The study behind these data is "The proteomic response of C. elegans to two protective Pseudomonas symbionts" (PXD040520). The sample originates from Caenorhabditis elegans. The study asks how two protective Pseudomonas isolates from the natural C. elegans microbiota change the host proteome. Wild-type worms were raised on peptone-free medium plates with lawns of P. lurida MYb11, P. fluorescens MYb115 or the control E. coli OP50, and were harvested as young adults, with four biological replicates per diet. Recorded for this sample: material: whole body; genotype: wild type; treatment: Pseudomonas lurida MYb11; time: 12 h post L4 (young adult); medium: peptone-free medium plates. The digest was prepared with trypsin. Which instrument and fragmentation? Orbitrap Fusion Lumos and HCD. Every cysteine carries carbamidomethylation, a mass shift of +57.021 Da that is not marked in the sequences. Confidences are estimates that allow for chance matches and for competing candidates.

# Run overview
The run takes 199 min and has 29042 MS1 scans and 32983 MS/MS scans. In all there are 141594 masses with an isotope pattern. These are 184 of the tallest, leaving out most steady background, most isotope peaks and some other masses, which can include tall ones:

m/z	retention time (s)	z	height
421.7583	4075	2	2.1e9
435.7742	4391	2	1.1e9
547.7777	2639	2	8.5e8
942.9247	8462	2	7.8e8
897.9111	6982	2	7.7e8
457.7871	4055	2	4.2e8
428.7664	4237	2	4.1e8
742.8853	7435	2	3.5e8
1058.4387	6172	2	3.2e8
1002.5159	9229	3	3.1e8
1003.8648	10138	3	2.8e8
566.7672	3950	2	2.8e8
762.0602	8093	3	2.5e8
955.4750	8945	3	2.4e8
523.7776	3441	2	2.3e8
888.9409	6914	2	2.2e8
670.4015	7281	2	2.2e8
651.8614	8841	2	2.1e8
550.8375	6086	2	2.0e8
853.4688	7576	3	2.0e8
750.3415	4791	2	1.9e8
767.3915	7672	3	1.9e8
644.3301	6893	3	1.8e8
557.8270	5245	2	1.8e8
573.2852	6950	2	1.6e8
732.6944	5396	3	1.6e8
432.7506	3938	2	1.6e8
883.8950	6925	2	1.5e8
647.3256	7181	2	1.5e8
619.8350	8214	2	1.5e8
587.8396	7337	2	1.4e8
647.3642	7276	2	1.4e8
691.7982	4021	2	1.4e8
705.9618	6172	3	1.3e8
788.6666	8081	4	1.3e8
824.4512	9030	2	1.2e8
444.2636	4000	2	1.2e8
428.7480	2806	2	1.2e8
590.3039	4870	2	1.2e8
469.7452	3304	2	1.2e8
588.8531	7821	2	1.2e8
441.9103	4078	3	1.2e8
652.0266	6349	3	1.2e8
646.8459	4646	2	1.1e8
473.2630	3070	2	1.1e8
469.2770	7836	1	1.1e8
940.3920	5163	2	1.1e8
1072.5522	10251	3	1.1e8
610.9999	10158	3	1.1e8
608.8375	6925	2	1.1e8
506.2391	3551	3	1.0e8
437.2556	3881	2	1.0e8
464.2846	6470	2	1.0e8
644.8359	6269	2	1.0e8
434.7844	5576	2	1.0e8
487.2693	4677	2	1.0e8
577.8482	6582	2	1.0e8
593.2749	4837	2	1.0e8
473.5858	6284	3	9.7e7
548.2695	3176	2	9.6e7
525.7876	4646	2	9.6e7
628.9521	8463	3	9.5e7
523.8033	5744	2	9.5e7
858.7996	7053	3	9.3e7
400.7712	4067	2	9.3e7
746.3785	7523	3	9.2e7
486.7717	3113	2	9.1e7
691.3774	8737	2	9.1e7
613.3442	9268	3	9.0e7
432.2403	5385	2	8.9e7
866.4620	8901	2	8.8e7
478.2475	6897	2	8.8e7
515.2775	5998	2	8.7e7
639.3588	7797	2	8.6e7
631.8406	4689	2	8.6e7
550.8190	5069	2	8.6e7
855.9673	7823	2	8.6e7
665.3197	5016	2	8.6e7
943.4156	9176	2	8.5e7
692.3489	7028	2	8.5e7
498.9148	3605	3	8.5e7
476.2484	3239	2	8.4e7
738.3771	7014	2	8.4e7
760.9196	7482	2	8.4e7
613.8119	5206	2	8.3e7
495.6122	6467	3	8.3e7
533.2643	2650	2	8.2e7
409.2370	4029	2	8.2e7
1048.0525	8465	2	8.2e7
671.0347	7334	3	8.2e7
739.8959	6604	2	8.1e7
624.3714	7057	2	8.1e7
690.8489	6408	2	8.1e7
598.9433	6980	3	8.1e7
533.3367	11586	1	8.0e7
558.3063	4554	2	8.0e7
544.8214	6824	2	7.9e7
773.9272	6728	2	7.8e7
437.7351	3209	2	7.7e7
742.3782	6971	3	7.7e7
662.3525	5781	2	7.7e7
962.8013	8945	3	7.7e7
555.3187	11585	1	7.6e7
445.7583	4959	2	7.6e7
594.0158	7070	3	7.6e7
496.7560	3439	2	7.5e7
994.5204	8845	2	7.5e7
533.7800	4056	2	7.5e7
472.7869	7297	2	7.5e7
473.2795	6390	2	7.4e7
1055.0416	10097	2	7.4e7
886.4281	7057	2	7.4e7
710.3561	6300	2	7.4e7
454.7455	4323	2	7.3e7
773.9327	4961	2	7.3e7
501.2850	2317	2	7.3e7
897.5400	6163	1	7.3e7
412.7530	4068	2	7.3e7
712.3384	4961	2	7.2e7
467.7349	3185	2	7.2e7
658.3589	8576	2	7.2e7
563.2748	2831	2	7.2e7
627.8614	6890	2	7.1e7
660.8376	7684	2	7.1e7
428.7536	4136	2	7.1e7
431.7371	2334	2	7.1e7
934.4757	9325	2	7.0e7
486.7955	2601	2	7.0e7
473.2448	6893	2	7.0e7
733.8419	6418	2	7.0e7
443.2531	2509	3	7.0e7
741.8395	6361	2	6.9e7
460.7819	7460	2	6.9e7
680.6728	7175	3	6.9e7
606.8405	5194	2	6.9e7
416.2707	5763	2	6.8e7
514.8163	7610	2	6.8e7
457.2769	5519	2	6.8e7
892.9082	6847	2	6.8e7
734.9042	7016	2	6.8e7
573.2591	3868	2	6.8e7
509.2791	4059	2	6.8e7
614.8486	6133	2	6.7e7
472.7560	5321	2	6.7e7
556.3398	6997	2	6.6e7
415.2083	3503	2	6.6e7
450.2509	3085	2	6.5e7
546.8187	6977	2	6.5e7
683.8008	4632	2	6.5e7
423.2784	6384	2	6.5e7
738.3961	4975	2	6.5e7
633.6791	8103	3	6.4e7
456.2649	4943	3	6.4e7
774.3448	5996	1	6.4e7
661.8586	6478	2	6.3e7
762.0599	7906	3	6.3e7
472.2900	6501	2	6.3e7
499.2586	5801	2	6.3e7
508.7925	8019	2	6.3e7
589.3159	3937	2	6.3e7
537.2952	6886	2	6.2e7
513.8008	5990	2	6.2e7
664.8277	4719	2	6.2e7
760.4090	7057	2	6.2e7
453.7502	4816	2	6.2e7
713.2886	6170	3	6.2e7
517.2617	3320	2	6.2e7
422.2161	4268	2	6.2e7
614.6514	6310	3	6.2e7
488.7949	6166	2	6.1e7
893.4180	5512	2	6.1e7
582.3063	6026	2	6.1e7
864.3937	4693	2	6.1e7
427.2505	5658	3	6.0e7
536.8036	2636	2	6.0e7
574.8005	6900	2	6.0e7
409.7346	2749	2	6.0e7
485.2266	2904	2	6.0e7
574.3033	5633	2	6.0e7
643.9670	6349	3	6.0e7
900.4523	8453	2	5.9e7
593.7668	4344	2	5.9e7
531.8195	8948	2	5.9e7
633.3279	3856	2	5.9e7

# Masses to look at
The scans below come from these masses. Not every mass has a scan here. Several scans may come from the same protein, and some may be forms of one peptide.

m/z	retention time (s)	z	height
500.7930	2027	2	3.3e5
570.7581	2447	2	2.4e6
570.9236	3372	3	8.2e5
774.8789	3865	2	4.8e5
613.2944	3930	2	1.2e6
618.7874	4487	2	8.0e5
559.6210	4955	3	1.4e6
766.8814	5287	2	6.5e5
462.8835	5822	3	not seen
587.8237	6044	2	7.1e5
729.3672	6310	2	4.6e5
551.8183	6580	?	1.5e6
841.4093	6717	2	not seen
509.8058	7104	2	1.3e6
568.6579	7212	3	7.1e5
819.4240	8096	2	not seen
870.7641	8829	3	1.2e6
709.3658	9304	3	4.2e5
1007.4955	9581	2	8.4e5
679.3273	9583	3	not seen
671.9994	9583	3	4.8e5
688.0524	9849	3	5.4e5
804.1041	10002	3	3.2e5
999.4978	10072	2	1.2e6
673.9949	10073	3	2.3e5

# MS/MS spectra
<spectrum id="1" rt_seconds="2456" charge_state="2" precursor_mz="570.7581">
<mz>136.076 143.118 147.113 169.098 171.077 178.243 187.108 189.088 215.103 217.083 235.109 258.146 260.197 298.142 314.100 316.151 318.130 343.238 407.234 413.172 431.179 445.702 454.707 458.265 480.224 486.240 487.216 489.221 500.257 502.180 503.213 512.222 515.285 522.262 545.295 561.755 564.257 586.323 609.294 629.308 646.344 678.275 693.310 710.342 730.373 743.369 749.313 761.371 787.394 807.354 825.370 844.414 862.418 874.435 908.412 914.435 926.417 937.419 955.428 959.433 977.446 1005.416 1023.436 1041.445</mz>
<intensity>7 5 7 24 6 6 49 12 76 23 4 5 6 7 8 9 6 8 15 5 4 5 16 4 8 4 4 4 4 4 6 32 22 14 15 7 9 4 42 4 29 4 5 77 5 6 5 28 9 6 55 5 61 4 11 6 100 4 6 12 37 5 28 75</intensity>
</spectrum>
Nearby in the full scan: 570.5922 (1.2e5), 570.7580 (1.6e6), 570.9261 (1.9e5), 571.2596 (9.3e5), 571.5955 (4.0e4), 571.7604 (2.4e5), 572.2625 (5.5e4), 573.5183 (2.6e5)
Ranked matches: {"VDTDTSDM[Oxidation]LK": "99%"}
Fragment matches: 926.417 is y8; 710.342 is y6; 215.103 is b2; 1041.445 is y9; 862.418 is y8-CH4SO; 825.370 is y7; 187.108 is a2; 609.294 is y5; 977.446 is y9-CH4SO; 512.222 is y9-H2O^2; 646.344 is y6-CH4SO; 761.371 is y7-CH4SO; 1023.436 is y9-H2O; 217.083 is internal DT; 454.707 is y8-H2O^2; 545.295 is y5-CH4SO; 407.234 is y3; 522.262 is y4; 189.088 is internal TS; 908.412 is y8-H2O; 316.151 is b3; 343.238 is y3-CH4SO; 298.142 is b3-H2O; 561.755 is p-H2O^2; 147.113 is y1; 807.354 is y7-H2O; 260.197 is y2; 171.077 is internal TS-H2O; 318.130 is internal TDT; 413.172 is b4-H2O; 693.310 is y6-NH3; 458.265 is y4-CH4SO; 431.179 is b4

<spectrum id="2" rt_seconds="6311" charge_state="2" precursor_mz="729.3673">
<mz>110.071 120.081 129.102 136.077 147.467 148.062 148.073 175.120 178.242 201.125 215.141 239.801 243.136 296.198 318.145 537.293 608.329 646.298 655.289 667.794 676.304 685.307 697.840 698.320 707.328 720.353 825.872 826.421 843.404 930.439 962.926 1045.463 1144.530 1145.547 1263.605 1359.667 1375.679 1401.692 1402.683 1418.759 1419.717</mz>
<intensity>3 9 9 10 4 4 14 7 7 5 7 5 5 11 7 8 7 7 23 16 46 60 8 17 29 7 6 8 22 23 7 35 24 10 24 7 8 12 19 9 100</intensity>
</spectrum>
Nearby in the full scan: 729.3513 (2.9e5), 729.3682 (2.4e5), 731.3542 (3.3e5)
Ranked matches: {"VTIVDSPSFSYSR": "99%"}
Fragment matches: 1045.463 is y9; 1144.530 is y10; 930.439 is y8; 843.404 is y7; 296.198 is b3-H2O; 136.077 is imm Y; 120.081 is imm F; 175.120 is y1; 201.125 is b2

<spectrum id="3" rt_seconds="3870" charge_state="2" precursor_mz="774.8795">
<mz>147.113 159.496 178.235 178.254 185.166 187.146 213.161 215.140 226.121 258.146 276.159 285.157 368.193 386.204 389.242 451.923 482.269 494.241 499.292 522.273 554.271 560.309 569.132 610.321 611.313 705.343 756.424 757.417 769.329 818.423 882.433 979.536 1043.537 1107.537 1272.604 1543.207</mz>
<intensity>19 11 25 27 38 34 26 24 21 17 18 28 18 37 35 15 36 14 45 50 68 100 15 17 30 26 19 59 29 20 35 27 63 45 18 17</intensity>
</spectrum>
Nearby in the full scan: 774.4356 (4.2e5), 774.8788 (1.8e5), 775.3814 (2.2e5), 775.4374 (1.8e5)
Ranked matches: {"VLDNPQIM[Oxidation]QM[Oxidation]ATR": "90%"}
Fragment matches: 554.271 is y9^2; 1043.537 is y9-CH4SO; 522.273 is y9-CH4SO^2; 1107.537 is y9; 185.166 is a2; 882.433 is y7; 769.329 is y6; 705.343 is y6-CH4SO; 213.161 is b2; 818.423 is y7-CH4SO; 1272.604 is y11-CH4SO; 494.241 is y4

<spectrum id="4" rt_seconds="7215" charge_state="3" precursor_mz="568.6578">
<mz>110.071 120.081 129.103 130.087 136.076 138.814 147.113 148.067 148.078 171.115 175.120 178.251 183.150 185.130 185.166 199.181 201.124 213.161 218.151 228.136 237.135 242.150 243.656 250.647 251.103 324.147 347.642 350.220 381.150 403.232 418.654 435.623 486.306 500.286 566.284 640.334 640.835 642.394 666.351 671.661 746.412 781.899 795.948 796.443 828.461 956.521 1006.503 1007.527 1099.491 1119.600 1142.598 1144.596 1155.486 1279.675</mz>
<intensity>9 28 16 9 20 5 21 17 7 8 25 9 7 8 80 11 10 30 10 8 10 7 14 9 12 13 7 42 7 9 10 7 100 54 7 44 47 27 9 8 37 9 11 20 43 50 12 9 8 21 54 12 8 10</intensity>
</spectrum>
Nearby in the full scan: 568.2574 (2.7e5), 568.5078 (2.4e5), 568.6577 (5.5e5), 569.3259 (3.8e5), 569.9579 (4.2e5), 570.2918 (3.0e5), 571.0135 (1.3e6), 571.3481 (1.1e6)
Ranked matches: {"IVLVHWQGEGVPTLR": "99%"}
Fragment matches: 486.306 is y4; 185.166 is a2; 1142.598 is y10; 956.521 is y9; 640.835 is y11^2+i; 640.334 is y11^2; 828.461 is y8; 350.220 is internal LVH; 746.412 is y13^2; 213.161 is b2; 642.394 is y6; 175.120 is y1; 1119.600 is b10; 796.443 is y14^2+i; 243.656 is y4^2; 324.147 is internal HW; 795.948 is y14^2; 237.135 is internal VH; 110.071 is imm H

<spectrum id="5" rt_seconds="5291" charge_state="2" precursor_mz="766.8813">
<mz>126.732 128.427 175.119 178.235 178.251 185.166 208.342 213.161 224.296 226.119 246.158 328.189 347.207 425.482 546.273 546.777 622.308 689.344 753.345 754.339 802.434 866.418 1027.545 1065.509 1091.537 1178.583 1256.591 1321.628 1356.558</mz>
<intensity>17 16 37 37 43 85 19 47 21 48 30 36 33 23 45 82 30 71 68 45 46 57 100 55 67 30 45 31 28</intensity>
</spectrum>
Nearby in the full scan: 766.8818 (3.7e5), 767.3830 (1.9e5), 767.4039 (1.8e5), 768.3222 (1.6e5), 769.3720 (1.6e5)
Against scan 3, the neutral mass is about 16.00 Da lighter. Shared peaks include that scan's b2. Shifted by that mass, divided by the ion's charge: that scan's y6 to 753.345, y7 to 866.418, y9 to 1091.537, y9^2 to 546.273.
Ranked matches: {"VLDNPQIMQM[Oxidation]ATR": "90%", "VLDNPQIM[Oxidation]QMATR": "10%"}
Too few site-determining ions to place the modification firmly.
Fragment matches, assuming the first: 1027.545 is y9-CH4SO; 185.166 is a2; 689.344 is y6-CH4SO; 753.345 is y6; 1091.537 is y9; 866.418 is y7; 213.161 is b2; 546.273 is y9^2; 175.119 is y1; 328.189 is b3; 347.207 is y3; 622.308 is y5

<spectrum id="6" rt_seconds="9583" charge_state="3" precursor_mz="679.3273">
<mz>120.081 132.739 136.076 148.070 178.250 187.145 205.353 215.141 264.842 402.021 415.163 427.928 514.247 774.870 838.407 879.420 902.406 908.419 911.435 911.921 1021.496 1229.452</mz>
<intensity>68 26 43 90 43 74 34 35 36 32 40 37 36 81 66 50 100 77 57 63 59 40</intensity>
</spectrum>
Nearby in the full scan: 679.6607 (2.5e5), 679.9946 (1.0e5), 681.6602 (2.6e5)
Ranked matches: {"LTGTDPEATIIGAFAM[Oxidation]FDK with a sodium ion in place of a proton (+21.982 Da); the site is not settled": "40%", "another sequence or form": "60%"}
Fragment matches: 902.406 is y8; 774.870 is y14^2; 908.419 is b9; 187.145 is a2; 120.081 is imm F; 1021.496 is b10; 911.435 is y17^2; 215.141 is b2

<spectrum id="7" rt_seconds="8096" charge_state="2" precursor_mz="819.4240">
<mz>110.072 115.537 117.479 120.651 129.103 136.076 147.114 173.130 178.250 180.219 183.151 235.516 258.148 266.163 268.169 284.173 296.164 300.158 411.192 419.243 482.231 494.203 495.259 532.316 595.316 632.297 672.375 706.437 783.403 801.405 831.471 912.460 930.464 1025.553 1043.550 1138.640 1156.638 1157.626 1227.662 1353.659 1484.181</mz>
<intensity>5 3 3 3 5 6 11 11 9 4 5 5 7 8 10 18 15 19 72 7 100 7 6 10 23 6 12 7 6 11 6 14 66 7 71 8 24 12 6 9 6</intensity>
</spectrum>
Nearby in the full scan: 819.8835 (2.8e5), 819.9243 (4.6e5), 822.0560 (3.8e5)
Ranked matches: {"[Gln->pyro-Glu]-QAIDALIEESSTIHK": "99%"}
Fragment matches: 482.231 is b5; 411.192 is b4; 1043.550 is y9; 930.464 is y8; 1156.638 is y10; 595.316 is b6; 300.158 is internal AID; 284.173 is y2; 296.164 is b3; 912.460 is y8-H2O; 672.375 is y6; 147.114 is y1; 268.169 is a3; 266.163 is y2-H2O; 1227.662 is y11; 783.403 is y7-H2O; 129.103 is y1-H2O; 110.072 is imm H

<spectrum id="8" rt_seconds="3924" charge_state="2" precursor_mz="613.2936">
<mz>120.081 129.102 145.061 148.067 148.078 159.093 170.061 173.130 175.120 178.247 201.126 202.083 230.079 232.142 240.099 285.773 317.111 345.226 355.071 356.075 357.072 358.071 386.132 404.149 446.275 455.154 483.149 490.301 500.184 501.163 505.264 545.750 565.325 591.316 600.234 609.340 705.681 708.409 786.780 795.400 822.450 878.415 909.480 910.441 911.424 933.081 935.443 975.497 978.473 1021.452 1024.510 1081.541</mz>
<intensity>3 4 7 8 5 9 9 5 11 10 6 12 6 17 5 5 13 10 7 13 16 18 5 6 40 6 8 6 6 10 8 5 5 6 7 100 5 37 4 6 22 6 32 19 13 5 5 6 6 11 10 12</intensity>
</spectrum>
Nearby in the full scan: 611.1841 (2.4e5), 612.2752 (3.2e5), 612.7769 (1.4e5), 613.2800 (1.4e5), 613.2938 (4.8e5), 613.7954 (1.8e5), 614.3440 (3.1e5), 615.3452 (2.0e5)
Ranked matches: {"SGGDSNVYTLGR": "99%"}
Fragment matches: 609.340 is y5; 446.275 is y4; 708.409 is y6; 909.480 is y8; 822.450 is y7; 232.142 is y2; 317.111 is b4; 1081.541 is y10; 202.083 is b3; 175.120 is y1; 345.226 is y3; 501.163 is b6-NH3; 1024.510 is y9; 145.061 is b2; 600.234 is b7-NH3; 230.079 is internal GGD; 386.132 is b5-H2O

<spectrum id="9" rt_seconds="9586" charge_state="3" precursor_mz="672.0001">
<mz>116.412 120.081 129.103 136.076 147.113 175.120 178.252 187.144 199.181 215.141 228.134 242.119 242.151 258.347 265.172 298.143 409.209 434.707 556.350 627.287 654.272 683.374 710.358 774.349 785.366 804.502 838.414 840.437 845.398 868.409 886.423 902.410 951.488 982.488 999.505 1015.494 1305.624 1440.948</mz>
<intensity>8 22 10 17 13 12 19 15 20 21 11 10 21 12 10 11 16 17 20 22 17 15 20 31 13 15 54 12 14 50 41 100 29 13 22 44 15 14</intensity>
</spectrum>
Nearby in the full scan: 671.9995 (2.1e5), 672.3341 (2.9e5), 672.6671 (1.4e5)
Ranked matches: {"LTGTDPEATIIGAFAM[Oxidation]FDK": "99%"}
Fragment matches: 902.410 is y8; 838.414 is y8-CH4SO; 868.409 is b9-H2O; 1015.494 is y9; 886.423 is b9; 774.349 is y6; 999.505 is b10; 627.287 is y5; 120.081 is imm F; 242.151 is internal IGA; 215.141 is b2; 409.209 is y3; 187.144 is a2; 845.398 is y7; 147.113 is y1; 785.366 is b8; 298.143 is internal PEA; 129.103 is y1-H2O

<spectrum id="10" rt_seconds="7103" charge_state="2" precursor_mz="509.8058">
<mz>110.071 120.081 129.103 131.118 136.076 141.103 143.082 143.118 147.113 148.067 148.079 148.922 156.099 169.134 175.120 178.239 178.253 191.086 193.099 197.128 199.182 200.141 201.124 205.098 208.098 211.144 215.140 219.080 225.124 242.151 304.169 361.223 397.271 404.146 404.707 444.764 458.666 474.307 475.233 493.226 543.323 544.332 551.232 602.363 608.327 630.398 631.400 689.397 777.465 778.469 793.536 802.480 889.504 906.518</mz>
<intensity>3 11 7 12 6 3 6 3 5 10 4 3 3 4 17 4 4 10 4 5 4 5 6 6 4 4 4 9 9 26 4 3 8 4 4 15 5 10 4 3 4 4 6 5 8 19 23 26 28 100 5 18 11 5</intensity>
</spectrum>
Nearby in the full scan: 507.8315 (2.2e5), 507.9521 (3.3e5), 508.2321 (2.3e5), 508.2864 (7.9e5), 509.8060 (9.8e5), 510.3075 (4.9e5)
Ranked matches: {"LQFGVISVR": "99%"}
Fragment matches: 777.465 is y7; 242.151 is b2; 630.398 is y6; 175.120 is y1; 120.081 is imm F; 474.307 is y4; 225.124 is b2-NH3; 304.169 is internal FGV; 361.223 is y3

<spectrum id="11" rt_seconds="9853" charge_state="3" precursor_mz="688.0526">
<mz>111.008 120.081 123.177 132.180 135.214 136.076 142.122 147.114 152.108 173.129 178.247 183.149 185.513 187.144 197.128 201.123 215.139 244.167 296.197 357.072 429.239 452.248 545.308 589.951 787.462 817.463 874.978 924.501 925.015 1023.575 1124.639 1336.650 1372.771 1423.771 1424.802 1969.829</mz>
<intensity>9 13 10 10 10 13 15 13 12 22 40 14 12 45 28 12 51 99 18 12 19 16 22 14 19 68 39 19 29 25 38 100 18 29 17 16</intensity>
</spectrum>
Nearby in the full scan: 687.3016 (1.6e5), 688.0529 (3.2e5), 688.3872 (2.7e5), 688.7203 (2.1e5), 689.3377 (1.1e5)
Ranked matches: {"LTVDPIEAVTHVLETSIPK": "99%"}
Fragment matches: 244.167 is y2; 817.463 is y15^2; 215.139 is b2; 187.144 is a2; 874.978 is y16^2; 1124.639 is y10; 1423.771 is y13; 197.128 is b2-H2O; 1023.575 is y9; 173.129 is internal TV-CO; 787.462 is y7; 429.239 is b4; 924.501 is y17^2; 296.197 is b3-H2O; 147.114 is y1; 201.123 is internal TV

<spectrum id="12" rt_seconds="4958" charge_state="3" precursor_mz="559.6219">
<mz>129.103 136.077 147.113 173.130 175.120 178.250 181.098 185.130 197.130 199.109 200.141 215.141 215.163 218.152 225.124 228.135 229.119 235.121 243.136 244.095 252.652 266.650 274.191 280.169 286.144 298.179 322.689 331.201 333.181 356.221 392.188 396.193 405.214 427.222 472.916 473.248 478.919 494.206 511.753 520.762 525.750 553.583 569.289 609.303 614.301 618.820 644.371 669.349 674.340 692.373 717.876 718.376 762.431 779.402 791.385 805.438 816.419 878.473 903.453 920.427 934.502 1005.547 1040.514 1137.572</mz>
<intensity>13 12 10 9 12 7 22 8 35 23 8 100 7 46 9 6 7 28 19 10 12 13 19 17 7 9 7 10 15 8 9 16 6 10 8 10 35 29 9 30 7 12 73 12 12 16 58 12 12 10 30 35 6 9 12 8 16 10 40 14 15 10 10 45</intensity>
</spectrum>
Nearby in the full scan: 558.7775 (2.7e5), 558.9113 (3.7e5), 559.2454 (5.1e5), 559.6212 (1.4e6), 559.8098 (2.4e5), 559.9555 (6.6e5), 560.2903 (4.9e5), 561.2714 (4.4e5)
Ranked matches: {"ELPTVPHSGDPTIDAK": "99%"}
Fragment matches: 215.141 is a2; 569.289 is y11^2; 644.371 is y6; 218.152 is y2; 1137.572 is y11; 903.453 is y9; 718.376 is y14^2+i; 478.919 is y14^3; 197.130 is internal VP; 717.876 is y14^2; 520.762 is y10^2; 494.206 is internal PHSGD; 235.121 is internal PH; 199.109 is internal PT; 181.098 is internal PT-H2O; 243.136 is b2; 280.169 is internal PTV-H2O; 618.820 is y12^2; 816.419 is y8; 333.181 is y3; 129.103 is y1-H2O; 669.349 is y13^2; 1040.514 is y10; 427.222 is internal DPTI; 147.113 is y1; 225.124 is b2-H2O; 298.179 is internal PTV; 511.753 is y10-H2O^2; 200.141 is y2-H2O; 322.689 is y6^2

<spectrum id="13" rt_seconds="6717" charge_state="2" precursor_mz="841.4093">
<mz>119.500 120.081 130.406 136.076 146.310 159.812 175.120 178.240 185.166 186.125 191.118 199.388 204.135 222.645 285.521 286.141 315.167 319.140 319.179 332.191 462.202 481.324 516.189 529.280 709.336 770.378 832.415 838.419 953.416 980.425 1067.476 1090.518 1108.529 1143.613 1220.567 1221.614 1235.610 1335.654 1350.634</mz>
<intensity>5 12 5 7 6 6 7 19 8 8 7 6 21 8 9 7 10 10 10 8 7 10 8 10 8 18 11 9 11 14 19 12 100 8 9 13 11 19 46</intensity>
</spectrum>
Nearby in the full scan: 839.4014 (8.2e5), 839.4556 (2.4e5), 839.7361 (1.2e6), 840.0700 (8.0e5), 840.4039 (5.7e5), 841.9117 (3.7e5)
Ranked matches: {"AAGFNLPNVTVEDQGK plus a sodium ion in place of a proton (+21.982 Da), site not determined": "40%", "another sequence or form": "60%"}
Fragment matches: 1108.529 is y10; 1350.634 is b13; 204.135 is y2; 1335.654 is y12; 770.378 is y14^2; 1221.614 is y11; 1090.518 is y10-H2O; 120.081 is imm F; 1235.610 is b12; 832.415 is p-H2O^2; 315.167 is y3-NH3; 319.140 is internal GFN; 186.125 is y2-H2O; 332.191 is y3

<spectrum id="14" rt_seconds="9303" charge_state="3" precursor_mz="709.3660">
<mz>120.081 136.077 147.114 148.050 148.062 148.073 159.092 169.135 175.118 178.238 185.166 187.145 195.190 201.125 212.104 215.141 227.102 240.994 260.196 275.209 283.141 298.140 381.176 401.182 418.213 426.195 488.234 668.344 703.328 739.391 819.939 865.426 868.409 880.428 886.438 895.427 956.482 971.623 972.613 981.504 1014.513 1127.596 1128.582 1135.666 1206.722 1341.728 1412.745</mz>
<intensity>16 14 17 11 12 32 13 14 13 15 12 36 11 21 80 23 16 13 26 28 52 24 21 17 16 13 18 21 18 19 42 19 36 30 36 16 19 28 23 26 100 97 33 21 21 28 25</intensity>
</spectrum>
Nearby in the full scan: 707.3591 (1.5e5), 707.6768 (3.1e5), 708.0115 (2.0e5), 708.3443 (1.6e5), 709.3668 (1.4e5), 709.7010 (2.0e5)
Compared with scan 9, this peptide measures about 112.10 Da heavier. Recurring here: that scan's b2 and y1. Shifted by that mass: scan 9's y5 to 739.391 (y6 here), y6 to 886.438 (y7 here), y8 to 1014.513 (y9 here), y9 to 1127.596 (y10 here).
Ranked matches: {"LTGTDPEATIIGAFAMFDKK": "99%"}
Fragment matches: 1014.513 is y9; 1127.596 is y10; 819.939 is y15^2; 886.438 is y7; 187.145 is a2; 868.409 is b9-H2O; 1341.728 is y12; 275.209 is y2; 981.504 is b10-H2O; 1412.745 is y13; 298.140 is internal PEA; 215.141 is b2; 668.344 is y5; 956.482 is y18^2; 739.391 is y6; 488.234 is b5; 147.114 is y1; 120.081 is imm F; 227.102 is internal PE

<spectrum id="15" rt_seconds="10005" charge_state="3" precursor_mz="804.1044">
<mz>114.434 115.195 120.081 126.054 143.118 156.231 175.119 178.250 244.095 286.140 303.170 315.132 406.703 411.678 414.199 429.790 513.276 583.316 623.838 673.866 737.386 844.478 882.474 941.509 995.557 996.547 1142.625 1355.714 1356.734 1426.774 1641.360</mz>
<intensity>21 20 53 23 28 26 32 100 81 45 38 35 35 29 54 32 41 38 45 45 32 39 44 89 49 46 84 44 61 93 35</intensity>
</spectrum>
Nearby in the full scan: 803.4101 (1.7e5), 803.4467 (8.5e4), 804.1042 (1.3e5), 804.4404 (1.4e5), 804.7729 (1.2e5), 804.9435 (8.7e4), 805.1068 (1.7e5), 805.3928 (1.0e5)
Ranked matches: {"VADQVASTLVANVFLEAVHEAVK": "90%"}
Fragment matches: 1426.774 is y13; 1142.625 is y10; 414.199 is b4; 120.081 is imm F; 995.557 is y9; 286.140 is b3; 882.474 is y8; 1355.714 is y12; 513.276 is b5; 583.316 is y5; 315.132 is internal ADQ; 143.118 is a2

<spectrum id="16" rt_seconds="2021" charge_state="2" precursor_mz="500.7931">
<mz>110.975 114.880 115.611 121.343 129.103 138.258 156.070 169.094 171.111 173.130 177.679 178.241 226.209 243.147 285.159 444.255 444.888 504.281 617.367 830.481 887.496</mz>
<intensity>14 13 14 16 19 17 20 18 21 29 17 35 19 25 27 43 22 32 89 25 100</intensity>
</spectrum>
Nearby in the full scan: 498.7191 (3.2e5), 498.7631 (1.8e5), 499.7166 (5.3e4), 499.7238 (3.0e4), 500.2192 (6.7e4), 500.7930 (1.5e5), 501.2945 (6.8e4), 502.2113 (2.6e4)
Ranked matches: {"IGNVINKDK": "99%"}
Fragment matches: 887.496 is y8; 617.367 is y5; 444.255 is y8^2; 504.281 is y4; 285.159 is b3; 243.147 is internal NK; 830.481 is y7; 171.111 is b2; 129.103 is y1-H2O

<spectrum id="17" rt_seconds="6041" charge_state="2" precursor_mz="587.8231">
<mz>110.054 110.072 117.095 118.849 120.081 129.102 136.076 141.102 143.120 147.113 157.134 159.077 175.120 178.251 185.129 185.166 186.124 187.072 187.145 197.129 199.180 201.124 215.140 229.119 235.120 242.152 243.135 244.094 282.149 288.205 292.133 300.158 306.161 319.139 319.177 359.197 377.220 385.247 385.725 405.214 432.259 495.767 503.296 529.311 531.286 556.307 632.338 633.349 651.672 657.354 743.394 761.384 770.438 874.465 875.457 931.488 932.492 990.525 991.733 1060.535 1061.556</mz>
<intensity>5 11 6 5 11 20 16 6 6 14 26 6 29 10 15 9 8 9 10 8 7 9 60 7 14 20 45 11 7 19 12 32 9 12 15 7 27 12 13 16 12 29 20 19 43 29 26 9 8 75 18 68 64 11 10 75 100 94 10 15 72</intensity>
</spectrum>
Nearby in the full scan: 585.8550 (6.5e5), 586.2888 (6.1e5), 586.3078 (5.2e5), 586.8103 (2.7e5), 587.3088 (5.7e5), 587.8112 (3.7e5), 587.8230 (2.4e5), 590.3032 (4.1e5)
Ranked matches: {"IAGYITHLMR": "99%"}
Fragment matches: 990.525 is y8; 657.354 is y5; 1061.556 is y9; 770.438 is y6; 215.140 is internal IT; 531.286 is y9^2; 495.767 is y8^2; 556.307 is y4; 175.120 is y1; 377.220 is a4; 157.134 is a2; 242.152 is b3; 405.214 is b4; 136.076 is imm Y; 185.129 is b2; 385.725 is y6^2; 292.133 is internal AGY; 110.072 is imm H; 187.145 is internal IT-CO; 306.161 is y2; 197.129 is internal IT-H2O

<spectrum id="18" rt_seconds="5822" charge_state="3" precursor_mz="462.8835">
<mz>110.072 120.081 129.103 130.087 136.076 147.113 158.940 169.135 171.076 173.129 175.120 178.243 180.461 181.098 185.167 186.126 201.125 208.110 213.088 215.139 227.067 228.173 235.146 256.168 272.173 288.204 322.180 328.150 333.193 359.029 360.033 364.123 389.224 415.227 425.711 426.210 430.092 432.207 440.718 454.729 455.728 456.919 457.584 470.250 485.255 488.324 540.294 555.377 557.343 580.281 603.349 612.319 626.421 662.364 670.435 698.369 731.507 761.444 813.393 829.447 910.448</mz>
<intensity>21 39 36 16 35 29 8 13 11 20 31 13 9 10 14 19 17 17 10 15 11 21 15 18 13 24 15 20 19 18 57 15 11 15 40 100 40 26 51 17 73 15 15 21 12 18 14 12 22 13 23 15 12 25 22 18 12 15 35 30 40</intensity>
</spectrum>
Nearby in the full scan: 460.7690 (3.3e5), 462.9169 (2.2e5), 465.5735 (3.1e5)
Ranked matches: {"M[Oxidation]SELPDDLHWK": "99%"}
Fragment matches: 455.728 is y7^2; 910.448 is y7; 129.103 is y1-H2O; 813.393 is y6; 147.113 is y1; 110.072 is imm H; 470.250 is y3; 333.193 is y2; 698.369 is y5; 130.087 is y1-NH3; 364.123 is b3; 171.076 is b2-CH4SO

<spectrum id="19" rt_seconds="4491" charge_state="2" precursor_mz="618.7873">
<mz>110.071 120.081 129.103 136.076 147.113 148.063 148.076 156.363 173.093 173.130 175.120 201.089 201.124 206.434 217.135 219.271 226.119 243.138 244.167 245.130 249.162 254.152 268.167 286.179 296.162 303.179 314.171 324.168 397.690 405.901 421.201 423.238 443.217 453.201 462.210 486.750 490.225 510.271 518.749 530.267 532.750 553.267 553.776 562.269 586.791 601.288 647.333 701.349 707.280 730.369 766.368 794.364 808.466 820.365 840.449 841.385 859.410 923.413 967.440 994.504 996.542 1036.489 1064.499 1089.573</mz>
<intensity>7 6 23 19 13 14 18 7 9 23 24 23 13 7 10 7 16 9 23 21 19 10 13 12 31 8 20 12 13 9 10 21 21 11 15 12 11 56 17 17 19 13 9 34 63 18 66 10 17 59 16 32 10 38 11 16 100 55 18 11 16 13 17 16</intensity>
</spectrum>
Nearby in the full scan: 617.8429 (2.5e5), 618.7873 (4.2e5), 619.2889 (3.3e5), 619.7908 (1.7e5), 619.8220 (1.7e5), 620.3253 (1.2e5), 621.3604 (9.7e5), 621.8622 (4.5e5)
Ranked matches: {"[Acetyl]-ASIEM[Oxidation]HSFTR": "99%"}
Fragment matches: 859.410 is y7-CH4SO; 647.333 is y5; 586.791 is p-CH4SO^2; 730.369 is y6-CH4SO; 510.271 is y4; 923.413 is y7; 562.269 is y9^2; 794.364 is y6; 296.162 is b3-H2O; 175.120 is y1; 201.089 is b2; 443.217 is b4; 423.238 is y3; 314.171 is b3; 530.267 is y9-CH4SO^2; 518.749 is y8^2; 462.210 is y7^2; 397.690 is y6^2; 1036.489 is y8; 553.267 is y9-H2O^2; 286.179 is a3; 486.750 is y8-CH4SO^2; 324.168 is y5^2; 453.201 is y7-H2O^2; 173.093 is a2; 110.071 is imm H; 120.081 is imm F

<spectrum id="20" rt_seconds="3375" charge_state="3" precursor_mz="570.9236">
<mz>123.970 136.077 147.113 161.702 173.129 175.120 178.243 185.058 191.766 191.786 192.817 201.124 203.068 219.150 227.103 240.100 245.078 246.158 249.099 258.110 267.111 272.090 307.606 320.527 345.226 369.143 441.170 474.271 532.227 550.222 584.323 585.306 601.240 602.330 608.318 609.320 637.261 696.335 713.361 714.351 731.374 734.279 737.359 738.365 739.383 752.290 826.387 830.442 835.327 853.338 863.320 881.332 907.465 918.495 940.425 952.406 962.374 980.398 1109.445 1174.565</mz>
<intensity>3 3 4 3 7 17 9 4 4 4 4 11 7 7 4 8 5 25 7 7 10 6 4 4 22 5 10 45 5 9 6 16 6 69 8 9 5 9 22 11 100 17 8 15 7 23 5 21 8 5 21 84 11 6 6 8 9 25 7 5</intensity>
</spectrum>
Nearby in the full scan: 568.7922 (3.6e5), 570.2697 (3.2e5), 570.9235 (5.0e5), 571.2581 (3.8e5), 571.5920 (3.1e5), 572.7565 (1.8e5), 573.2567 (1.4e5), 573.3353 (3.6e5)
Ranked matches: {"EHGPESDEVEQEVAR": "99%"}
Fragment matches: 731.374 is y6; 881.332 is b8; 602.330 is y5; 474.271 is y4; 980.398 is b9; 246.158 is y2; 752.290 is b7; 345.226 is y3; 713.361 is y6-H2O; 863.320 is b8-H2O; 830.442 is y7; 175.120 is y1; 734.279 is b7-H2O; 585.306 is y5-NH3; 714.351 is y6-NH3; 267.111 is b2; 441.170 is b8^2; 952.406 is a9; 240.100 is internal EQ-H2O; 258.110 is internal EQ; 249.099 is b2-H2O; 1109.445 is b10; 203.068 is internal SD; 584.323 is y5-H2O; 637.261 is b6; 853.338 is a8; 245.078 is internal DE; 185.058 is internal SD-H2O; 227.103 is internal PE

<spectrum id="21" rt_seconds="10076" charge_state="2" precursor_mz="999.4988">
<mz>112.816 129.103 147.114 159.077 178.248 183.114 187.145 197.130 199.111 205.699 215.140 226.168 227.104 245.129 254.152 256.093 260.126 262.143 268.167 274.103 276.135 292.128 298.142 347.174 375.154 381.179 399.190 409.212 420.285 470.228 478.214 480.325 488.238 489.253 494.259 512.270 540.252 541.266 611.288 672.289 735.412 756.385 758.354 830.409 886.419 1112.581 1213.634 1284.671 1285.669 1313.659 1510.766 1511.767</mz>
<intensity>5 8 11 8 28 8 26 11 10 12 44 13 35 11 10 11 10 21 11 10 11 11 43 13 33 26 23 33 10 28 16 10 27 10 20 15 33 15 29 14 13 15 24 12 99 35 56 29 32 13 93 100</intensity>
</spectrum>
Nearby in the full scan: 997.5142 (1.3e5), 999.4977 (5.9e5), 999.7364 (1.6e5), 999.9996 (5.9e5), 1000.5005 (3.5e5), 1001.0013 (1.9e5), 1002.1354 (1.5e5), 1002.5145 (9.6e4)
Compared with scan 9, this peptide measures about 16.00 Da lighter. Recurring here: scan 9's b2, b9, y1 and y3. Moved by the same mass: scan 9's y5 to 611.288, y6 to 758.354.
Ranked matches: {"LTGTDPEATIIGAFAMFDK": "99%"}
Fragment matches: 1511.767 is y14+i; 886.419 is b9; 1510.766 is y14; 1213.634 is y11; 215.140 is b2; 298.142 is internal PEA; 1112.581 is b11; 227.104 is internal PE; 540.252 is y4; 409.212 is y3; 375.154 is internal TGTD; 1285.669 is y12+i; 1284.671 is y12; 611.288 is y5; 470.228 is b5-H2O; 488.238 is b5; 187.145 is a2; 758.354 is y6; 399.190 is internal PEAT; 262.143 is y2; 512.270 is internal PEATI; 347.174 is internal GAFA; 276.135 is internal GAF; 147.114 is y1; 256.093 is internal GTD-H2O; 197.130 is b2-H2O; 274.103 is internal GTD; 254.152 is b3-H2O; 260.126 is internal TGT; 159.077 is internal TG; 129.103 is y1-H2O

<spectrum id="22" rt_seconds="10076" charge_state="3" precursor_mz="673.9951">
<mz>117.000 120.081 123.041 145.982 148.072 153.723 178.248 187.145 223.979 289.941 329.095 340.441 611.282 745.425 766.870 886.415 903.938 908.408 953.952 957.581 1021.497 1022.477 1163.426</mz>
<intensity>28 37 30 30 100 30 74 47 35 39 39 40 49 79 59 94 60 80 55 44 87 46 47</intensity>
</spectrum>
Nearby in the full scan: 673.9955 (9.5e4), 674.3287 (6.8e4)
Ranked matches: {"LTGTDPEATIIGAFAMFDK and a sodium ion in place of a proton (+21.982 Da), position not fixed by the fragments": "40%", "another sequence or form": "60%"}
Fragment matches: 886.415 is y8; 1021.497 is b10; 908.408 is b9; 766.870 is y14^2; 953.952 is y18^2; 611.282 is y5; 187.145 is a2; 120.081 is imm F

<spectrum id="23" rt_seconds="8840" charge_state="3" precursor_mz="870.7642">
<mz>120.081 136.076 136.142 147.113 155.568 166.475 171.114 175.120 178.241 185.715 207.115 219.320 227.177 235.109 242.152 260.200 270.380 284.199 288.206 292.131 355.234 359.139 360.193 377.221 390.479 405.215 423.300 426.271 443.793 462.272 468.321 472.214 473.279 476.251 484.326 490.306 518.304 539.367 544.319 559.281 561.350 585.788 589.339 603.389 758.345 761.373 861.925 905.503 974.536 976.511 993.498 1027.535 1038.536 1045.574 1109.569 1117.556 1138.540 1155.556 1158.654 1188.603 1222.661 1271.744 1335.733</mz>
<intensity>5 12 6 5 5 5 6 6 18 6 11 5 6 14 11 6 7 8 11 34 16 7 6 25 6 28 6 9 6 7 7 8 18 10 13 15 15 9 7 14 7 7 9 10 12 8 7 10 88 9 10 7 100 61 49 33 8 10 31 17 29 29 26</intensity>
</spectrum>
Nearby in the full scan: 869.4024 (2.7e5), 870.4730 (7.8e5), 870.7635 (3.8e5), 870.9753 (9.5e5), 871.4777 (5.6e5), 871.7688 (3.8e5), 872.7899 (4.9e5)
Ranked matches: {"SDLKDLYASMGQIAPDSQIDAMIK": "90%"}
Fragment matches: 1117.556 is y10; 1188.603 is y11; 559.281 is b5; 136.076 is imm Y; 993.498 is b9; 462.272 is y4; 585.788 is y11-H2O^2; 260.200 is y2; 147.113 is y1

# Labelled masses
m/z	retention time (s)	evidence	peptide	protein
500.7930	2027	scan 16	IGNVINKDK	rpn-9
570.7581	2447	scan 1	VDTDTSDM[Oxidation]LK	rps-17
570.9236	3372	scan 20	EHGPESDEVEQEVAR	Ectonucleotide pyrophosphatase/phosphodiesterase family member 6 (Q22129)
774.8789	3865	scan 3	VLDNPQIM[Oxidation]QM[Oxidation]ATR	rpn-9
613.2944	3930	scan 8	SGGDSNVYTLGR	Winged helix-turn-helix domain-containing protein (H2L0A6)
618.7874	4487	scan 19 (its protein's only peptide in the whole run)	[Acetyl]-ASIEM[Oxidation]HSFTR	ndrr-1 (rests on one peptide)
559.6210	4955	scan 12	ELPTVPHSGDPTIDAK	Ectonucleotide pyrophosphatase/phosphodiesterase family member 6 (Q22129)
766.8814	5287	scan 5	VLDNPQIMQM[Oxidation]ATR (site uncertain)	rpn-9
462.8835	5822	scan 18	M[Oxidation]SELPDDLHWK	Ectonucleotide pyrophosphatase/phosphodiesterase family member 6 (Q22129)
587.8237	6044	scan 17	IAGYITHLMR	rps-17
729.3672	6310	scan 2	VTIVDSPSFSYSR	ttn-1
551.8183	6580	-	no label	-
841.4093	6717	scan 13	AAGFNLPNVTVEDQGK, carrying a sodium ion in place of a proton (+21.982 Da) at an undetermined site (only a guess)	rps-17, if the peptide is right
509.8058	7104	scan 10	LQFGVISVR	dbn-1
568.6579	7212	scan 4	IVLVHWQGEGVPTLR	dbn-1
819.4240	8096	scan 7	[Gln->pyro-Glu]-QAIDALIEESSTIHK	Winged helix-turn-helix domain-containing protein (H2L0A6)
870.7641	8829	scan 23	SDLKDLYASMGQIAPDSQIDAMIK	mlc-1 (or a close relative)
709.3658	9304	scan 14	LTGTDPEATIIGAFAMFDKK	mlc-1
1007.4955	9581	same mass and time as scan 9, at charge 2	LTGTDPEATIIGAFAM[Oxidation]FDK	mlc-1
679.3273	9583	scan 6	LTGTDPEATIIGAFAM[Oxidation]FDK with a sodium ion in place of a proton (+21.982 Da); the site is not settled (only a guess)	mlc-1, if the peptide is right
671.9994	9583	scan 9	LTGTDPEATIIGAFAM[Oxidation]FDK	mlc-1
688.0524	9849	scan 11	LTVDPIEAVTHVLETSIPK	ttn-1
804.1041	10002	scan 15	VADQVASTLVANVFLEAVHEAVK	ttn-1
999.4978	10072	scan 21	LTGTDPEATIIGAFAMFDK	mlc-1
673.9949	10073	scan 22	LTGTDPEATIIGAFAMFDK with a sodium ion in place of a proton (+21.982 Da) (unlocalised) (only a guess)	mlc-1, if the peptide is right

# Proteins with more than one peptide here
- Scans 1 and 17: 2 peptides of Small ribosomal subunit protein eS17 (rps-17, O01692). These scans cover residues 50-59 and 101-110 of its 130 residues. Scan 13 may belong here too.
- Scans 2, 11 and 15: 3 peptides of Titin homolog (ttn-1, G4SLH0). These scans cover residues 1093-1115, 1222-1240 and 18266-18278 of its 18562 residues.
- Scans 3, 5 and 16: 2 peptides of 26S proteasome non-ATPase regulatory subunit 13 (rpn-9, Q22253). These scans cover residues 102-110 and 349-361 of its 387 residues.
- Scans 4 and 10: 2 peptides of DreBriN 1/DreBriN-like (Where Drebrin is from Developmentally REgulated BRaIN protein) family homolog (dbn-1, Q9XUT0). These scans cover residues 62-70 and 79-93 of its 643 residues.
- Scans 7 and 8: 2 peptides of Winged helix-turn-helix domain-containing protein (CELE_H14E04.2, H2L0A6). These scans cover residues 277-291 and 294-305 of its 582 residues.
- Scans 9, 14, 21 and 23: 3 peptides of Myosin regulatory light chain 1 (mlc-1, P19625). These scans cover residues 47-70 and 89-108 of its 170 residues. 1 of the peptides could also come from a close relative. Scans 6 and 22 may belong here too.
- Scans 12, 18 and 20: 3 peptides of Ectonucleotide pyrophosphatase/phosphodiesterase family member 6 (CELE_T03G6.3, Q22129). These scans cover residues 204-218, 321-331 and 353-368 of its 465 residues.